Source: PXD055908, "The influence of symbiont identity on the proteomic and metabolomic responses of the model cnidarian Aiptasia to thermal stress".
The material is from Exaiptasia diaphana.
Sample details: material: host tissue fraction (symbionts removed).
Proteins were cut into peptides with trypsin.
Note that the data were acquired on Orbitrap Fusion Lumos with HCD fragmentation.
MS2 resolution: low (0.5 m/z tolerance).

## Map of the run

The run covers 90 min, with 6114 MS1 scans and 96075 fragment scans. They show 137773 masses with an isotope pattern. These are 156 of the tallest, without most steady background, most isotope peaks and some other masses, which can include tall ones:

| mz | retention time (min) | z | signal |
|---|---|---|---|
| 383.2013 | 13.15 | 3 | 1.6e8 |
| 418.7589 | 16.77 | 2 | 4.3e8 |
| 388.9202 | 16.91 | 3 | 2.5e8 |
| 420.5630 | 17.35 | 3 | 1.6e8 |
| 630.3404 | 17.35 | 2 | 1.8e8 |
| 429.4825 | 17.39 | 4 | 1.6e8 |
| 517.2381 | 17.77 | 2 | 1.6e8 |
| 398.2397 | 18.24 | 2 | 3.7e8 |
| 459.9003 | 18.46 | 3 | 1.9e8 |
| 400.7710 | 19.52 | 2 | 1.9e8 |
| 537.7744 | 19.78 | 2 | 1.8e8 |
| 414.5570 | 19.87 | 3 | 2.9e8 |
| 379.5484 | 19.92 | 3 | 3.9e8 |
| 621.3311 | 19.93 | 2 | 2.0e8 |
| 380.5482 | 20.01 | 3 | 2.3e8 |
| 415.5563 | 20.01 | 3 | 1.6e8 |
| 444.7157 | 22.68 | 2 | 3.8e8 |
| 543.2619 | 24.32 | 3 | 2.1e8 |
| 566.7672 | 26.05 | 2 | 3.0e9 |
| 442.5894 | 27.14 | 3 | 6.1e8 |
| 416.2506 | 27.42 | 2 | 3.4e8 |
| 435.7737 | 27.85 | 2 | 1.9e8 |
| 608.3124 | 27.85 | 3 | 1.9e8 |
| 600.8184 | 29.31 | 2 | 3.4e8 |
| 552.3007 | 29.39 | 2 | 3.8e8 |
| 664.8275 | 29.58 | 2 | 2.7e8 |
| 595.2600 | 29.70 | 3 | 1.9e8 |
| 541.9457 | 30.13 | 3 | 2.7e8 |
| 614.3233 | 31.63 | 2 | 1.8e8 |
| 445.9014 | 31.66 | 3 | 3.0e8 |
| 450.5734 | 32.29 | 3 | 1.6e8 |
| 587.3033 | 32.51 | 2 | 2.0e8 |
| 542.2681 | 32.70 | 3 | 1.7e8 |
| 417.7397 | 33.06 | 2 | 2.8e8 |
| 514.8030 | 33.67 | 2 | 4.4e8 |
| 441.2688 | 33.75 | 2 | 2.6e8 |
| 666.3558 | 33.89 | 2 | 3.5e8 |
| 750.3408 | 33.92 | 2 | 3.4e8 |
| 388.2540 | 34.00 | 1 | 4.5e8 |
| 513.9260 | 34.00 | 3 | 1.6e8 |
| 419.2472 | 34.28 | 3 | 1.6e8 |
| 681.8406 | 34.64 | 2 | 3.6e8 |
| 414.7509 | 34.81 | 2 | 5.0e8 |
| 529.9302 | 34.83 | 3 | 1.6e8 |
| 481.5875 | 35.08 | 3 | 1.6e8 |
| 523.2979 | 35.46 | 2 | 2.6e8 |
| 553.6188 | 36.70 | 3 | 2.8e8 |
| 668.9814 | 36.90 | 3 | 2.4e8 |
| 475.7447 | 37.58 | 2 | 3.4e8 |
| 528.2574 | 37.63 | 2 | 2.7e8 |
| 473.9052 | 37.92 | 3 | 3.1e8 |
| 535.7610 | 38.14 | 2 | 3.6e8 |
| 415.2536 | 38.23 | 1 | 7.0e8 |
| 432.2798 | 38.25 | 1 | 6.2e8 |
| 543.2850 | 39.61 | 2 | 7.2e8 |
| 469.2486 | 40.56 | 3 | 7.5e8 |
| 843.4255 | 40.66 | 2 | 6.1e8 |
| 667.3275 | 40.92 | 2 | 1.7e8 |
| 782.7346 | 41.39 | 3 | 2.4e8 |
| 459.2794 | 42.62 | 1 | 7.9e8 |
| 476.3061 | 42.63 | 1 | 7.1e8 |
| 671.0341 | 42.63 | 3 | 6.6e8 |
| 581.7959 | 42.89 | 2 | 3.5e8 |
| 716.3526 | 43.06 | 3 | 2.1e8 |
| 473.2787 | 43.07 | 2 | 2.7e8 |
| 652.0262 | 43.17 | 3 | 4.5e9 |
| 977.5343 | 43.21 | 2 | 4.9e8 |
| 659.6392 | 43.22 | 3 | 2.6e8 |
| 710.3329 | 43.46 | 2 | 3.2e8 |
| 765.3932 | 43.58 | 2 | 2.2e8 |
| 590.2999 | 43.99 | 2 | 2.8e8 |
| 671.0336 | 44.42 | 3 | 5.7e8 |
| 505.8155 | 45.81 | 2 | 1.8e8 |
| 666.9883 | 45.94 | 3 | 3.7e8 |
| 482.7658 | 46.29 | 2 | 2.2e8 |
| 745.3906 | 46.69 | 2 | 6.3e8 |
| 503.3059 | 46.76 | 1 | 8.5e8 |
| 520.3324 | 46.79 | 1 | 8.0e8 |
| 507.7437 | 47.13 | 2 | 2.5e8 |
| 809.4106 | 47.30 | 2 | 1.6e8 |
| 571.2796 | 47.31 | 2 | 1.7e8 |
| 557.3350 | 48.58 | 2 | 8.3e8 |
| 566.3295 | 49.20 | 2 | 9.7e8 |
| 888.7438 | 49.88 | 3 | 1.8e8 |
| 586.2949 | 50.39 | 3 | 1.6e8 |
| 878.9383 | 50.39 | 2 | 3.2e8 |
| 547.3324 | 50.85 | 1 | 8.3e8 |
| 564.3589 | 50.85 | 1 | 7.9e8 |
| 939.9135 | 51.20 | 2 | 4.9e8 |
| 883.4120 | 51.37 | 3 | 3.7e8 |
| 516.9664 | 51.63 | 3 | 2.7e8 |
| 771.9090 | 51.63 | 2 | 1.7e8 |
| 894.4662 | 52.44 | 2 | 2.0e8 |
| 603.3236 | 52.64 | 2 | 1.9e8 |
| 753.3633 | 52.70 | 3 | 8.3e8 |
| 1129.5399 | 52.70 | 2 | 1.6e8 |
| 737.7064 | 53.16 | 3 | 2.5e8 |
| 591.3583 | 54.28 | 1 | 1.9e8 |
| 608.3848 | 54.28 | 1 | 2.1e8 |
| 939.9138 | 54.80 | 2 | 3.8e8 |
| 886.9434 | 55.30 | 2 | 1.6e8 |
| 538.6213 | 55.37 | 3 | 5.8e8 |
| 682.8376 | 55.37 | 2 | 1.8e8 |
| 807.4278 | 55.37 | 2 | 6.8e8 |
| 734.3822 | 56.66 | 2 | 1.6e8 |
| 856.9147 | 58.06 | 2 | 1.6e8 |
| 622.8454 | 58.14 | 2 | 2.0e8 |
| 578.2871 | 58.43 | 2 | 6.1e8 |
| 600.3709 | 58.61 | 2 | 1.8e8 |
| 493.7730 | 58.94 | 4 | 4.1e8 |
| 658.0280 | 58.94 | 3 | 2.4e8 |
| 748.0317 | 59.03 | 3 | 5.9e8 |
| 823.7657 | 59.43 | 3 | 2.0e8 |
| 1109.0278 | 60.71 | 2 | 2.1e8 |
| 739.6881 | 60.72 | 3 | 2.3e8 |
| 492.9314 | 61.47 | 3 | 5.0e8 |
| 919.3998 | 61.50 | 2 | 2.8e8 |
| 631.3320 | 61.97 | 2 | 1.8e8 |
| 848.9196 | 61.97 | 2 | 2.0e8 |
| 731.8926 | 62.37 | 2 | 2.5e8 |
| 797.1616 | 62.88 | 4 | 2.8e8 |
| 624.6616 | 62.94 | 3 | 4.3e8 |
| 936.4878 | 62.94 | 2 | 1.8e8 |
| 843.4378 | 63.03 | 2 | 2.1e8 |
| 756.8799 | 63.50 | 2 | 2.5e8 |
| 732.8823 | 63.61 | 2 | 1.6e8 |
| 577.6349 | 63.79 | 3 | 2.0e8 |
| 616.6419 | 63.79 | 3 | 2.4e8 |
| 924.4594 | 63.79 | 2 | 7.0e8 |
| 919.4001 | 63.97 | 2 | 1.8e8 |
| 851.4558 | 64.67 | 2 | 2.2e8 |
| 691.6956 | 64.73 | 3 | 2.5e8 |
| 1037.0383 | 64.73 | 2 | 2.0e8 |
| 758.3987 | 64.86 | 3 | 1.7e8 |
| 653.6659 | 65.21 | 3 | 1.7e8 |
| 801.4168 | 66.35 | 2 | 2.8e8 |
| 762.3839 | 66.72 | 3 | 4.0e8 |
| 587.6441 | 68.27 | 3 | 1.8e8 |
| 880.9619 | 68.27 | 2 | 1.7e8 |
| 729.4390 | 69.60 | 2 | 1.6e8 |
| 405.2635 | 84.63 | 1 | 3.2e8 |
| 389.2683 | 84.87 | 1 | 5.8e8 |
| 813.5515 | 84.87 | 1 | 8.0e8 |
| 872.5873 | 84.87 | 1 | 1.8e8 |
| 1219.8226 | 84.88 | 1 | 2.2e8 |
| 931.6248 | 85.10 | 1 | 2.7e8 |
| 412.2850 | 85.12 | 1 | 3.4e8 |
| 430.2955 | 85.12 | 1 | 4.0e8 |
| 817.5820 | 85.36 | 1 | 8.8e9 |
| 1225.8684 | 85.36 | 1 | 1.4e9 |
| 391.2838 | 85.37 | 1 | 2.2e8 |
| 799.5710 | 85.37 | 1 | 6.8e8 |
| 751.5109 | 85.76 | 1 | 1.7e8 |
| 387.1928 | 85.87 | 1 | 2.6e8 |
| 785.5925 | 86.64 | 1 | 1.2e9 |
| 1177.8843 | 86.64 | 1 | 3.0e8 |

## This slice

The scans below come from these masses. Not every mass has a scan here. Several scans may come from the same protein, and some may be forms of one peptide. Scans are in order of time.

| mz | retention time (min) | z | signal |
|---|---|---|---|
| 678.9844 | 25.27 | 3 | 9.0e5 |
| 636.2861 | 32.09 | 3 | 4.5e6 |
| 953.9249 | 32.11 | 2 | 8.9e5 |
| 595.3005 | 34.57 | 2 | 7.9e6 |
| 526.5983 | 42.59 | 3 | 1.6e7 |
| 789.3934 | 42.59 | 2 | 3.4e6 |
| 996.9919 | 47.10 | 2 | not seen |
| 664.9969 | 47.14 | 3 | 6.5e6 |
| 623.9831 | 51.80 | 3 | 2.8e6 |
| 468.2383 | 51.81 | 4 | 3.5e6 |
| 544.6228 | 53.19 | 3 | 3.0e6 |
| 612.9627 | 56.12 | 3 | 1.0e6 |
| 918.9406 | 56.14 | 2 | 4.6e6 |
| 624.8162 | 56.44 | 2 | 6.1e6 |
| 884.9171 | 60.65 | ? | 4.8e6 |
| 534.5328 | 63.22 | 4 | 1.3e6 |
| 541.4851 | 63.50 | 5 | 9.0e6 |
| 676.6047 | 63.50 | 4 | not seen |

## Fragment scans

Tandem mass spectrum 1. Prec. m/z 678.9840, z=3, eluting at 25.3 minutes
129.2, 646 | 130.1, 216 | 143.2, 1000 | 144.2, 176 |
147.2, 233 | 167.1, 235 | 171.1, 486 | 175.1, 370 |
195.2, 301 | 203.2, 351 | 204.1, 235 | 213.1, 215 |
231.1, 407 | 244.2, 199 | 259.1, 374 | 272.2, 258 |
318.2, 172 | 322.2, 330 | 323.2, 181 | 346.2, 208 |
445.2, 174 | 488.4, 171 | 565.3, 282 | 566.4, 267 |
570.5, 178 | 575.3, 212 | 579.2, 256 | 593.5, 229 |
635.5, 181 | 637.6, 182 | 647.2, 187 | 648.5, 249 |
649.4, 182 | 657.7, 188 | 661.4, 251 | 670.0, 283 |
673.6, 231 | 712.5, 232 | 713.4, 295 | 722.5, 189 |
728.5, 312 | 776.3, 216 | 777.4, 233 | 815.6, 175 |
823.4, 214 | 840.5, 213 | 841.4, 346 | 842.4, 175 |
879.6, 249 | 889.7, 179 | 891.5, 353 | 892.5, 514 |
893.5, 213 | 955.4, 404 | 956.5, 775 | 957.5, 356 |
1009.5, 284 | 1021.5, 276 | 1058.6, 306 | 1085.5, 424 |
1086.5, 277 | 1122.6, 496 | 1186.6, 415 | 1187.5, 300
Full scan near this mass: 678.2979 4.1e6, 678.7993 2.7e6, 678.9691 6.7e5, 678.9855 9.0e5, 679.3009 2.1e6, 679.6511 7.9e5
Marked peaks: y1+ at 175.1, y4+ at 488.4, y5+ at 575.3, y15+++ at 593.5, b5-NH3+ at 647.2, b11-H2O++ at 648.5, b11++ at 657.7, y6+ or b12-NH3++ at 722.5, y7+ at 823.4, y15++ at 889.7, y9+ at 1009.5
Proposed sequence: KEYENFSKGETFSPSER
Conf.: fair
Protein: Death domain-containing protein (A0A913XRE7), if the peptide is right

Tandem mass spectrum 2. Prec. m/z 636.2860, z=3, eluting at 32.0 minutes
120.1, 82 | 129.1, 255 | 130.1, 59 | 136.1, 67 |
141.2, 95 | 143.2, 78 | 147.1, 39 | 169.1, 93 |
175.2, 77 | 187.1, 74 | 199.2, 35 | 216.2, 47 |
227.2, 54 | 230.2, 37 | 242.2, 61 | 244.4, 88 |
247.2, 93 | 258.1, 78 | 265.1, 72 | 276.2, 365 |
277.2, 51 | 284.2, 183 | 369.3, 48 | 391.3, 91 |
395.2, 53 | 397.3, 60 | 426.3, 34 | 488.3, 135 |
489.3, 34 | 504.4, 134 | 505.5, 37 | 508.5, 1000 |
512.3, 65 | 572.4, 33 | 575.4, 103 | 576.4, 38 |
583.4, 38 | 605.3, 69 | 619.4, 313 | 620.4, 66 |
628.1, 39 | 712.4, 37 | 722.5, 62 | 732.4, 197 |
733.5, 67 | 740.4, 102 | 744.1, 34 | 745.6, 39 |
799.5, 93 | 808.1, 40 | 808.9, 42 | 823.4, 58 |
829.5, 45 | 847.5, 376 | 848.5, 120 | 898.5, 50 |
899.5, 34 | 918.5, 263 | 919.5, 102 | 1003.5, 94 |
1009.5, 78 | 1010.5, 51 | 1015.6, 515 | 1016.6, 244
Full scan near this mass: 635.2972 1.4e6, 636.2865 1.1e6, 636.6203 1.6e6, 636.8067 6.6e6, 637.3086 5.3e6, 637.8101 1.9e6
Marked peaks: immonium F at 120.1, immonium Y at 136.1, y1+ at 175.2, a2+ at 265.1, y3+ at 391.3, y4+ at 488.3, y4+ M+1 at 489.3, y5+ at 575.4, y5+ M+1 at 576.4, y6+ at 722.5, y14++ at 808.1, y7+ at 823.4, b7+ at 898.5, b7+ M+1 at 899.5, y9+ at 1009.5, y9+ M+1 at 1010.5
Proposed sequence: EYENFSKGETFSPSER
Conf.: good
Protein: Death domain-containing protein (A0A913XRE7)

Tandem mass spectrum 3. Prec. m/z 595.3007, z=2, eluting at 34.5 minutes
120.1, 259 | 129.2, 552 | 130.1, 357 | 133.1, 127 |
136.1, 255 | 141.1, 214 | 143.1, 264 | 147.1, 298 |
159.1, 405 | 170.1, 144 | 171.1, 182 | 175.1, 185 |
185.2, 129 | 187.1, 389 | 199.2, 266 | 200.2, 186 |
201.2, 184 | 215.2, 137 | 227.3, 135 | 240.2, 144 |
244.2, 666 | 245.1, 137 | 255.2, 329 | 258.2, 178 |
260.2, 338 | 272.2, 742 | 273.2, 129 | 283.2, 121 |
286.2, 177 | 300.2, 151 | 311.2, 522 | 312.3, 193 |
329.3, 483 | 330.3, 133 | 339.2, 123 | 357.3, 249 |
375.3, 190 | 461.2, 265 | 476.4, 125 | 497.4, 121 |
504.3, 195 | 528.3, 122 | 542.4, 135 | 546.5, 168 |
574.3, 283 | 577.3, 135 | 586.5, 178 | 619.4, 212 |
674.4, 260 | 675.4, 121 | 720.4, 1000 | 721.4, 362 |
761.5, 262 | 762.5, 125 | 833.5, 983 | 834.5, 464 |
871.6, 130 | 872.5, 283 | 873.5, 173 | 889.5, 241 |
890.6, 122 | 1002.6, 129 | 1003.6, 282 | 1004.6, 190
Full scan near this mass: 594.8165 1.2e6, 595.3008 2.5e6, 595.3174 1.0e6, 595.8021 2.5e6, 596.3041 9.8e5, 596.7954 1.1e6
Marked peaks: y1-H2O+ at 129.2, y1+ at 147.1, a2+ at 159.1, b2+ at 187.1, b3+ at 244.2, y2+ at 260.2, a4+ at 329.3, b4-H2O+ at 339.2, b4+ at 357.3, y3+ at 375.3, y4+ at 504.3, prec-H2O++ at 586.5, y5+ at 619.4, y6+ at 720.4, y6+ M+1 at 721.4, y7+ at 833.5, y7+ M+1 at 834.5, y9+ at 1003.6, y9+ M+1 at 1004.6
Proposed sequence: ADGLITDEDIK
Conf.: firm
Protein: Death domain-containing protein (A0A913XRE7)

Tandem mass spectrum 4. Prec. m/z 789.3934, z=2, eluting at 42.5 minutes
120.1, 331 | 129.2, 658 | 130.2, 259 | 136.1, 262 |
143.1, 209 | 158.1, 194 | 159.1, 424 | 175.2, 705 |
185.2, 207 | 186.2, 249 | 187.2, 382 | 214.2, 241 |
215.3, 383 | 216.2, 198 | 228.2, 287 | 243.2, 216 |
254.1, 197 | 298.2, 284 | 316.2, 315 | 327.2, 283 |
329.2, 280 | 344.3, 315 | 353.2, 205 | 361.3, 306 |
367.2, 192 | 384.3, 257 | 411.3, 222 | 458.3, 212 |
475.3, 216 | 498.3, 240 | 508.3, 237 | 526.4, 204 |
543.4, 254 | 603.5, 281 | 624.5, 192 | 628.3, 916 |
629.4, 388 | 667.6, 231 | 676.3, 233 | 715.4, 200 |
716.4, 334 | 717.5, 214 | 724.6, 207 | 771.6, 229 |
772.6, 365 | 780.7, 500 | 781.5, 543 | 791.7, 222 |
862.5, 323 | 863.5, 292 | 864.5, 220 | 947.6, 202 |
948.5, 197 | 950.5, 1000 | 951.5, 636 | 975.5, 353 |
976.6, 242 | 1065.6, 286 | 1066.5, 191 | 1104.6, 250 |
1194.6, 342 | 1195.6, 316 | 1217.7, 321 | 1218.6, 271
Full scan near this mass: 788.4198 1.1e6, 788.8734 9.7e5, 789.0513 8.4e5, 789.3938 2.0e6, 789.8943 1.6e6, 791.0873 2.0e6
Marked peaks: immonium F at 120.1, y1-NH3+ at 158.1, immonium W at 159.1, y1+ at 175.2, b2+ at 228.2, y2-NH3+ at 344.3, y2+ at 361.3, b3-NH3+ at 367.2, b3+ at 384.3, y3-NH3+ at 458.3, y3+ at 475.3, y4+ at 603.5, b5+ at 628.3, b5+ M+1 at 629.4, b6+ at 715.4, y5+ at 716.4, prec-H2O++ at 780.7, b7+ at 862.5, a8+ at 947.6, y7+ at 950.5, y7+ M+1 at 951.5, b8+ at 975.5, b8+ M+1 at 976.6, y8+ at 1065.6, y8+ M+1 at 1066.5, y9+ at 1194.6, y9+ M+1 at 1195.6, b10+ at 1217.7, b10+ M+1 at 1218.6
Proposed sequence: LNREDSFLQNWR
Conf.: firm
Protein: Death domain-containing protein (A0A913XRE7)

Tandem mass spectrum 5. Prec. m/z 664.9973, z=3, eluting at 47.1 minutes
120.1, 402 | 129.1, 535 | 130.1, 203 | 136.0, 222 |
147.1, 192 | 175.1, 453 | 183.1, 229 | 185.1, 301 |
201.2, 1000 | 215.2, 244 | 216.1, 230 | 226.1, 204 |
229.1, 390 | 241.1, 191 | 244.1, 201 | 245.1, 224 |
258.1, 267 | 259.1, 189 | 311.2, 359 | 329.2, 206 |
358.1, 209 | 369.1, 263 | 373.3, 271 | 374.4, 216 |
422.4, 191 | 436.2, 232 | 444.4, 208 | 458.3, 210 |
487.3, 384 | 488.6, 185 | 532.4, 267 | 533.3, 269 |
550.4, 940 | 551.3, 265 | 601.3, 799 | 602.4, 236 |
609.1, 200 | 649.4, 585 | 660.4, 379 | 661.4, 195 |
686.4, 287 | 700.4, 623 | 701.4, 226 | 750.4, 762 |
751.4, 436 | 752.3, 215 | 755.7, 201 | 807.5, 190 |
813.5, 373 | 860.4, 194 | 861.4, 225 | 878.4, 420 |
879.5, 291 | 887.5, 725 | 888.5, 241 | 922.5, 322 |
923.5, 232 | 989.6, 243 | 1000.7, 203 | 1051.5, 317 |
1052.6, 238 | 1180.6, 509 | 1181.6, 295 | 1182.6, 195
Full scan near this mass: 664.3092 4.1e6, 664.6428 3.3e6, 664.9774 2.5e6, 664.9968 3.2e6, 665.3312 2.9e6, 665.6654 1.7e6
Marked peaks: immonium F at 120.1, a1+ at 129.1, y1+ at 175.1, y2-H2O+ at 258.1, y3+ at 373.3, y4+ at 487.3, b4+ at 532.4, y5+ at 601.3, y5+ M+1 at 602.4, b5+ at 660.4, b5+ M+1 at 661.4, y6+ at 700.4, y6+ M+1 at 701.4, b6+ at 807.5, y7+ at 813.5, y14-H2O++ at 860.4, b7+ at 922.5, b7+ M+1 at 923.5, b8+ at 1051.5, b8+ M+1 at 1052.6, b9+ at 1180.6, b9+ M+1 at 1181.6
Proposed sequence: RVFEQFDEELVNNPTR
Conf.: firm
Protein: Death domain-containing protein (A0A913XRE7)

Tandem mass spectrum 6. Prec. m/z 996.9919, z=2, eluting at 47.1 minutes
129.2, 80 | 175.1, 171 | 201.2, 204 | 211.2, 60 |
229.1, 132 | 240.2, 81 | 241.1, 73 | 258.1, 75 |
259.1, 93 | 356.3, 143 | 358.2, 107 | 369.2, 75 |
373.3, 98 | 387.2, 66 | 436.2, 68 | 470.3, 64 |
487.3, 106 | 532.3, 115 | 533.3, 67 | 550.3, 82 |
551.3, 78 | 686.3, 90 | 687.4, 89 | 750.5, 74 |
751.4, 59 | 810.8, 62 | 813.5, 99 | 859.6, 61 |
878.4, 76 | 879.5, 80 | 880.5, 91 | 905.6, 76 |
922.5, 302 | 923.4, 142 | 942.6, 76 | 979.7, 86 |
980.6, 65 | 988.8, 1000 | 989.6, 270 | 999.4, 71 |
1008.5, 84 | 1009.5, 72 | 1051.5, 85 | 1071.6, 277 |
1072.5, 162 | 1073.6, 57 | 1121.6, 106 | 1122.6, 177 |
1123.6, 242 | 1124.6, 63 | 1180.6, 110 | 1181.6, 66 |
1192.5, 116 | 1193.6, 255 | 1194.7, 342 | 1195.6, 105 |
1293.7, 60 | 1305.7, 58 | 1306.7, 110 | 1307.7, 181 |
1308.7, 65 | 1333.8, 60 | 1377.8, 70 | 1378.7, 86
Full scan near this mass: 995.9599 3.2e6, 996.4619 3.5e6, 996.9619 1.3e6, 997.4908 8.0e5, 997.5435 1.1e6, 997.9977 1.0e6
Same neutral mass as scan 5, at another charge and at about the same time. Shared peaks include scan 5's b4+, b7+, b8+, b9+, y1+, y3+, y4+ and y7+.
Marked peaks: a1+ at 129.2, y1+ at 175.1, y2-H2O+ at 258.1, y2-NH3+ at 259.1, y3-NH3+ at 356.3, y3+ at 373.3, y4-NH3+ at 470.3, y4+ at 487.3, b4+ at 532.3, y7+ at 813.5, b14++ at 859.6, b7-NH3+ at 905.6, b7+ at 922.5, b7+ M+1 at 923.4, y8+ at 942.6, b8+ at 1051.5, y9+ at 1071.6, y9+ M+1 at 1072.5, b9+ at 1180.6, b9+ M+1 at 1181.6, b10+ at 1293.7, y11+ at 1333.8
Proposed sequence: RVFEQFDEELVNNPTR
Conf.: firm
Protein: Death domain-containing protein (A0A913XRE7)

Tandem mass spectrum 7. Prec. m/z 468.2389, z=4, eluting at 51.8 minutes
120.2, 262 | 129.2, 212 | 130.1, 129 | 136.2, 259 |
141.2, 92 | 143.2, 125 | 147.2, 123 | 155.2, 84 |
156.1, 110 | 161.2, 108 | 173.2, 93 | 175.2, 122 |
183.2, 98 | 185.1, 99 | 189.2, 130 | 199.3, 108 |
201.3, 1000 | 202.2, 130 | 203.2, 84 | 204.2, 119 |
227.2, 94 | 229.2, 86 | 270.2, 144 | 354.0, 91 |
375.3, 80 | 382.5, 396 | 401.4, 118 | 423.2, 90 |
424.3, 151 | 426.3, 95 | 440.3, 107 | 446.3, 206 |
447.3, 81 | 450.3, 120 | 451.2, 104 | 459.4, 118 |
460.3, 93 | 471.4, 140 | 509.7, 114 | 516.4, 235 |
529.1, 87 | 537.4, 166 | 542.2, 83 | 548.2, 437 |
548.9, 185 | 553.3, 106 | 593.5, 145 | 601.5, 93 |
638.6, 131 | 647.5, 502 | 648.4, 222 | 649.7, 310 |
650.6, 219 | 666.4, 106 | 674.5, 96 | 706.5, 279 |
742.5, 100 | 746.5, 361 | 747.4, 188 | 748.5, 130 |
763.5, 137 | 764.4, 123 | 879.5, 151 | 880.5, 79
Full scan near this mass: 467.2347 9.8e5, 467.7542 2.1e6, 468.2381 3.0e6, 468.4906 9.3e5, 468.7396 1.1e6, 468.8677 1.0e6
Marked peaks: immonium Y at 136.2, y1+ at 147.2, a2+ at 201.3, y2+ at 204.2, b2+ at 229.2, y7++ at 382.5, y4+ at 424.3, y9++ at 529.1, y5+ at 537.4, y14+++ at 548.2, y10++ at 593.5, y11++ at 649.7, y6+ at 666.4, y12++ at 706.5, y7-NH3+ at 746.5, y7-NH3+ M+1 at 747.4, y7+ at 763.5
Proposed sequence: DIDDILERHPELGYGK
Conf.: firm
Protein: Death domain-containing protein (A0A913XRE7)

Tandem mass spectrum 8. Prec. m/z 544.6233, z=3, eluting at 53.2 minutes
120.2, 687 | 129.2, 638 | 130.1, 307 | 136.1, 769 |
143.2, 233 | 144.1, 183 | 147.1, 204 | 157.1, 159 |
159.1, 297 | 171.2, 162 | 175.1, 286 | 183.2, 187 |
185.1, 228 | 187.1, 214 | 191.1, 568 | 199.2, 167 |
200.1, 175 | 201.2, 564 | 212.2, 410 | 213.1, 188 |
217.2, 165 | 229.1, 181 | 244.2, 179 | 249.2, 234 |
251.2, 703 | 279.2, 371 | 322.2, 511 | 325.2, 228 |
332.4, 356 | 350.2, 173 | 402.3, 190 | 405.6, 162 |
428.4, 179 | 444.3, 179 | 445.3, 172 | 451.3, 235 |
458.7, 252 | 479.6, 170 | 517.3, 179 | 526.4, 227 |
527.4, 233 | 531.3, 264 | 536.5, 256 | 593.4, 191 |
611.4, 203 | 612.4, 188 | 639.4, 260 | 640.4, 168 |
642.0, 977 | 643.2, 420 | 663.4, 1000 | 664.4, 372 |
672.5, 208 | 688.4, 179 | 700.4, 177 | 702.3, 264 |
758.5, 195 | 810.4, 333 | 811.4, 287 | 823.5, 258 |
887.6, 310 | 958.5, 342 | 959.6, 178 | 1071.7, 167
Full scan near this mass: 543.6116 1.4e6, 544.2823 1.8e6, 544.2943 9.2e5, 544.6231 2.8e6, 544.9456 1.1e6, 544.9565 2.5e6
Marked peaks: immonium Y at 136.1, y1-H2O+ at 157.1, immonium W at 159.1, y1+ at 175.1, a2+ at 322.2, b2+ at 350.2, y3+ at 402.3, y7++ at 444.3, y9++ at 536.5, y10++ at 593.4, y11++ at 642.0, y6+ at 758.5, y7+ at 887.6, y8+ at 958.5, y8+ M+1 at 959.6, y9+ at 1071.7
Proposed sequence: YWPNLAEDLKVQR
Conf.: firm
Protein: Death domain-containing protein (A0A913XRE7)

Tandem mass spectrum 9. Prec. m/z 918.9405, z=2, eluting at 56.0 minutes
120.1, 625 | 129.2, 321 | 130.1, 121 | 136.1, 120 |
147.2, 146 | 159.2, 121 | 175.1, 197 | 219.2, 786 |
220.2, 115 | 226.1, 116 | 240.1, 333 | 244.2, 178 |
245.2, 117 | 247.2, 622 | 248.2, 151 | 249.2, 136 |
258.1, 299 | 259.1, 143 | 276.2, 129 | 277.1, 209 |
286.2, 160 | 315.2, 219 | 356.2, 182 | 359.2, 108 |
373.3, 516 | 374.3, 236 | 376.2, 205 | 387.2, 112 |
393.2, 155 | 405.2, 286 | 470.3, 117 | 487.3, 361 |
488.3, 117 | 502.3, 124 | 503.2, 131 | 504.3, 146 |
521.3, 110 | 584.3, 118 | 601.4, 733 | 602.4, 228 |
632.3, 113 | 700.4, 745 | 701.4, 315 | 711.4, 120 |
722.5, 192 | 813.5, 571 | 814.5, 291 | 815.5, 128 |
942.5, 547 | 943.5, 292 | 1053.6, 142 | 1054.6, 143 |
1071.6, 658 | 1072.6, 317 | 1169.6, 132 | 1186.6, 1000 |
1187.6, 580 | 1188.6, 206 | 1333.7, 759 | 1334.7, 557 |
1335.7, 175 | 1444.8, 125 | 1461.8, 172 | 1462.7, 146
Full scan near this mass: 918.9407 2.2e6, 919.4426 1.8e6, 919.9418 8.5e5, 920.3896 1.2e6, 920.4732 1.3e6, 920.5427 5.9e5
Against scan 6, the neutral mass is about 156.10 Da lighter. Recurring here: scan 6's y1+, y3+, y4+, y7+, y8+, y9+ and y11+. Shifted by that mass: scan 6's b4+ to 376.2 (b3+ here).
Marked peaks: immonium F at 120.1, y1+ at 175.1, a2+ at 219.2, b2+ at 247.2, y2-H2O+ at 258.1, y2+ at 276.2, y3-NH3+ at 356.2, b3-NH3+ at 359.2, y3+ at 373.3, b3+ at 376.2, y4-NH3+ at 470.3, y4+ at 487.3, y4+ M+1 at 488.3, b4+ at 504.3, y5-NH3+ at 584.3, y5+ at 601.4, y5+ M+1 at 602.4, y6+ at 700.4, y6+ M+1 at 701.4, y12-H2O++ at 722.5, y7+ at 813.5, y7+ M+1 at 814.5, y8+ at 942.5, y8+ M+1 at 943.5, y9-H2O+ at 1053.6, y9-NH3+ at 1054.6, y9+ at 1071.6, y9+ M+1 at 1072.6, y10-NH3+ at 1169.6, y10+ at 1186.6, y10+ M+1 at 1187.6, y11+ at 1333.7, y11+ M+1 at 1334.7, y12-NH3+ at 1444.8, y12+ at 1461.8, y12+ M+1 at 1462.7
Proposed sequence: VFEQFDEELVNNPTR
Conf.: firm
Protein: Death domain-containing protein (A0A913XRE7)

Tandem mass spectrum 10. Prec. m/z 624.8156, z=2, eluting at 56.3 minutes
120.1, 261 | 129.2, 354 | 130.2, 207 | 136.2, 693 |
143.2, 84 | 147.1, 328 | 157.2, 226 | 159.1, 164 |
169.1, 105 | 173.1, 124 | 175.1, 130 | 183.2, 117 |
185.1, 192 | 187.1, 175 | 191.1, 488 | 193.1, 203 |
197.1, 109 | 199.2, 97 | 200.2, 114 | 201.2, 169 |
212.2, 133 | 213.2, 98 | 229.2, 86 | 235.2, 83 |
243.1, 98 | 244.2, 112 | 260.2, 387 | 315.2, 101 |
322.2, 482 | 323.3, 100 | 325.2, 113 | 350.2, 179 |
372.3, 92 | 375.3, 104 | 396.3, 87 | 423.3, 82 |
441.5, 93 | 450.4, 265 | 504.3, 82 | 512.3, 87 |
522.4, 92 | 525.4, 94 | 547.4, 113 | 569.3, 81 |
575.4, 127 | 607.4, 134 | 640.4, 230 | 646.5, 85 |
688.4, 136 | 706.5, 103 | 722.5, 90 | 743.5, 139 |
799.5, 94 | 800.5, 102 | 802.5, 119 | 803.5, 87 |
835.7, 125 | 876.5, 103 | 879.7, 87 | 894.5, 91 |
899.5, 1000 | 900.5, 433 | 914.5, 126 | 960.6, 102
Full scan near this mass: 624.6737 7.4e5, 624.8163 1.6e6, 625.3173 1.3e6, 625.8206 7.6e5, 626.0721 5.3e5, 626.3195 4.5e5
Against scan 8, this peptide measures about 383.23 Da lighter. The peaks in common include that scan's b2+. Moved by the same mass, divided by the ion's charge: that scan's y6+ to 375.3 (y3+ here), y7+ to 504.3 (y4+ here), y8+ to 575.4 (y5+ here), y9+ to 688.4 (y6+ here), y11++ to 450.4 (y8++ here).
Marked peaks: y1-H2O+ at 129.2, y1+ at 147.1, immonium W at 159.1, y2+ at 260.2, a2+ at 322.2, b2+ at 350.2, y3+ at 375.3, y8++ at 450.4, y4+ at 504.3, y5+ at 575.4, y6+ at 688.4, y7+ at 802.5, y8+ at 899.5, y8+ M+1 at 900.5
Proposed sequence: YWPNLAEDLK
Conf.: firm
Protein: Death domain-containing protein (A0A913XRE7)

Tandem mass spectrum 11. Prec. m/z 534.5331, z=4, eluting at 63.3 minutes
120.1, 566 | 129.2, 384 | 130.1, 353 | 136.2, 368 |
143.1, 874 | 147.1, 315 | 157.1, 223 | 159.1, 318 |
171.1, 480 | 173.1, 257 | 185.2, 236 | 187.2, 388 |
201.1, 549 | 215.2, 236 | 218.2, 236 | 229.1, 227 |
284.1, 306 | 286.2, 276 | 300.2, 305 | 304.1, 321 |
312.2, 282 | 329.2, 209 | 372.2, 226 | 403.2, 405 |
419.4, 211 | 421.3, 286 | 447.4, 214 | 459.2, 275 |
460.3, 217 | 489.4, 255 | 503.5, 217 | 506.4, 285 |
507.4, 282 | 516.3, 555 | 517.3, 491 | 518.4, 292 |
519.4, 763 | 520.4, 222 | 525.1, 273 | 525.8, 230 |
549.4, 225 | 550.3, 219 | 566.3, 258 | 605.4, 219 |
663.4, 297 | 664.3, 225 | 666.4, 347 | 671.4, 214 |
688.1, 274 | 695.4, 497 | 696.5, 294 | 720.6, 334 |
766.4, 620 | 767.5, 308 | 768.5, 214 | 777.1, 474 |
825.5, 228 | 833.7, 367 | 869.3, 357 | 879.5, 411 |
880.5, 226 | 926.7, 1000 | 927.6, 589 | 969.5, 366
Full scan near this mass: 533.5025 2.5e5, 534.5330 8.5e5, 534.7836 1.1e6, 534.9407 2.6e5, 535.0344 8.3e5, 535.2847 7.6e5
Marked peaks: immonium F at 120.1, y1-H2O+ at 129.2, a2+ at 143.1, y1+ at 147.1, b2+ at 171.1, y2+ at 218.2, b3+ at 284.1, y3-H2O+ at 329.2, b11++ at 605.4, y11++ at 663.4, y12++ at 720.6, y13++ at 777.1, y14++ at 833.7, y15++ at 869.3, y16++ or y8+ at 926.7
Proposed sequence: IGIDALLNHFDVTEHIEAK
Conf.: firm
Protein: Death domain-containing protein (A0A913XRE7)

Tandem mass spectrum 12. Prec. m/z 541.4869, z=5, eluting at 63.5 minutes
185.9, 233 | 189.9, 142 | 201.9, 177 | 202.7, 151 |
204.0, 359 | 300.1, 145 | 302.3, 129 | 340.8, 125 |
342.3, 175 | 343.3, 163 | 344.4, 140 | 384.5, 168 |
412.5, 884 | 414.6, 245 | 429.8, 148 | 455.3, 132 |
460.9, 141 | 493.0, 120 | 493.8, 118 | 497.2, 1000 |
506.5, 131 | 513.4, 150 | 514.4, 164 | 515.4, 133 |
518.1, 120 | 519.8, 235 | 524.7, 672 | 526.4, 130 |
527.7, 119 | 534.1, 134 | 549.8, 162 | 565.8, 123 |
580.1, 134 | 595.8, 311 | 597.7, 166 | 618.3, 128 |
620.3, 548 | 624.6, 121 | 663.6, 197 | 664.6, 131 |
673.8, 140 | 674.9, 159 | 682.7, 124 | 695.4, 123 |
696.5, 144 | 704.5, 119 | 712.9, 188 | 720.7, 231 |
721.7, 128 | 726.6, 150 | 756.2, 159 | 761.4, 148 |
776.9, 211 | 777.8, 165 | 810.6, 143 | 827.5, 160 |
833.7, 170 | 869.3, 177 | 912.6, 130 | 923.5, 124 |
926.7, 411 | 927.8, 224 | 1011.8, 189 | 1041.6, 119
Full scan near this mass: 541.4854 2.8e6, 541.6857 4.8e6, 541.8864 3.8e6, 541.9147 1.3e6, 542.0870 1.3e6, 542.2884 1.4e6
Relative to scan 11, the neutral mass is about 568.29 Da heavier. The peaks in common include that scan's y12++, y13++, y14++ and y15++.
Marked peaks: b10++ at 519.8, y12++ at 720.7, y6+ at 726.6, y13++ at 776.9, y7+ at 827.5, y14++ at 833.7, y15++ at 869.3, y16++ or y8+ at 926.7, y18++ at 1011.8, y9+ at 1041.6
Proposed sequence: EVPDKIGIDALLNHFDVTEHIEAK
Conf.: firm
Protein: Death domain-containing protein (A0A913XRE7)

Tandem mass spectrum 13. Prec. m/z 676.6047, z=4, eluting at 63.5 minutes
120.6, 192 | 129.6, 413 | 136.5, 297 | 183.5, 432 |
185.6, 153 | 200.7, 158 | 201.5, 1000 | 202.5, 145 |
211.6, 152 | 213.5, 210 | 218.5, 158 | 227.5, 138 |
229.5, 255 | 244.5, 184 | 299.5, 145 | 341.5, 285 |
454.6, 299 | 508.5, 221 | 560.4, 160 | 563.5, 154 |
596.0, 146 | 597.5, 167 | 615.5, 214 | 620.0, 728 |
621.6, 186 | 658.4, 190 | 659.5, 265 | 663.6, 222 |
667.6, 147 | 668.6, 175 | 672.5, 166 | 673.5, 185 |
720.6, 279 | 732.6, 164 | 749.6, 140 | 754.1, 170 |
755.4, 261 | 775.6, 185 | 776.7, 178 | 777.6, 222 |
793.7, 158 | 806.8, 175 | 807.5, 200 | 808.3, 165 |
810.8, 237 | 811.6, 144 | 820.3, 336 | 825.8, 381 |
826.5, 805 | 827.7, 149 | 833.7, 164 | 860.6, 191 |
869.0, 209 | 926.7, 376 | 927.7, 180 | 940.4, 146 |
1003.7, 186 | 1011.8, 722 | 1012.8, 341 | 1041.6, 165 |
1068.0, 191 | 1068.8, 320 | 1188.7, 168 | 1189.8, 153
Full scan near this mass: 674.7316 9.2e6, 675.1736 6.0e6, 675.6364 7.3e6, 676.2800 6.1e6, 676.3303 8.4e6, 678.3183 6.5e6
Same neutral mass as scan 12, at another charge and at about the same time. Shared peaks include scan 12's y9+, y12++, y14++, y15++ and y18++.
Marked peaks: y5+ at 597.5, y11++ at 663.6, prec-H2O++++ at 672.5, y12++ at 720.6, y20+++ at 755.4, y21+++ at 793.7, y22+++ at 825.8, y14++ at 833.7, y15++ at 869.0, y16++ or y8+ at 926.7, y18++ at 1011.8, y9+ at 1041.6, y19++ at 1068.0, y10+ at 1188.7
Proposed sequence: EVPDKIGIDALLNHFDVTEHIEAK
Conf.: firm
Protein: Death domain-containing protein (A0A913XRE7)

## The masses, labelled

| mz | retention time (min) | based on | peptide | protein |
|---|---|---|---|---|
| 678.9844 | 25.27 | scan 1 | KEYENFSKGETFSPSER (uncertain) | Death domain-containing protein (A0A913XRE7), if the peptide is right |
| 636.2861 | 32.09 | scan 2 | EYENFSKGETFSPSER | Death domain-containing protein (A0A913XRE7) |
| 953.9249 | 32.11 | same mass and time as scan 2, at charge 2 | EYENFSKGETFSPSER | Death domain-containing protein (A0A913XRE7) |
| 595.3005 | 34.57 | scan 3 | ADGLITDEDIK | Death domain-containing protein (A0A913XRE7) |
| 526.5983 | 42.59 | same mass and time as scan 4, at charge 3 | LNREDSFLQNWR | Death domain-containing protein (A0A913XRE7) |
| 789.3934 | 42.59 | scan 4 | LNREDSFLQNWR | Death domain-containing protein (A0A913XRE7) |
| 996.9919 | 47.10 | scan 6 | RVFEQFDEELVNNPTR | Death domain-containing protein (A0A913XRE7) |
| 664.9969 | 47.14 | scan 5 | RVFEQFDEELVNNPTR | Death domain-containing protein (A0A913XRE7) |
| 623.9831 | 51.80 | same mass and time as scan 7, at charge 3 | DIDDILERHPELGYGK | Death domain-containing protein (A0A913XRE7) |
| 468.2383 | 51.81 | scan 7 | DIDDILERHPELGYGK | Death domain-containing protein (A0A913XRE7) |
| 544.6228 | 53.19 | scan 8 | YWPNLAEDLKVQR | Death domain-containing protein (A0A913XRE7) |
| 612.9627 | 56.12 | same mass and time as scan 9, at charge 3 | VFEQFDEELVNNPTR | Death domain-containing protein (A0A913XRE7) |
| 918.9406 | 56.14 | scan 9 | VFEQFDEELVNNPTR | Death domain-containing protein (A0A913XRE7) |
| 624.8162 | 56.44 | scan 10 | YWPNLAEDLK | Death domain-containing protein (A0A913XRE7) |
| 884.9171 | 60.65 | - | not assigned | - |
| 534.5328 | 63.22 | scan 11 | IGIDALLNHFDVTEHIEAK | Death domain-containing protein (A0A913XRE7) |
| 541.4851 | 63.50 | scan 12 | EVPDKIGIDALLNHFDVTEHIEAK | Death domain-containing protein (A0A913XRE7) |
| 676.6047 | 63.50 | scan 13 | EVPDKIGIDALLNHFDVTEHIEAK | Death domain-containing protein (A0A913XRE7) |

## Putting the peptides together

- Scans 2, 3, 4, 5, 6, 7, 8, 9, 10, 11, 12 and 13: 10 peptides of Death domain-containing protein (A0A913XRE7). These scans cover residues 327-339, 341-356, 440-455, 491-526, 534-544 and 602-617 of its 621 residues. Scan 1 may belong here too.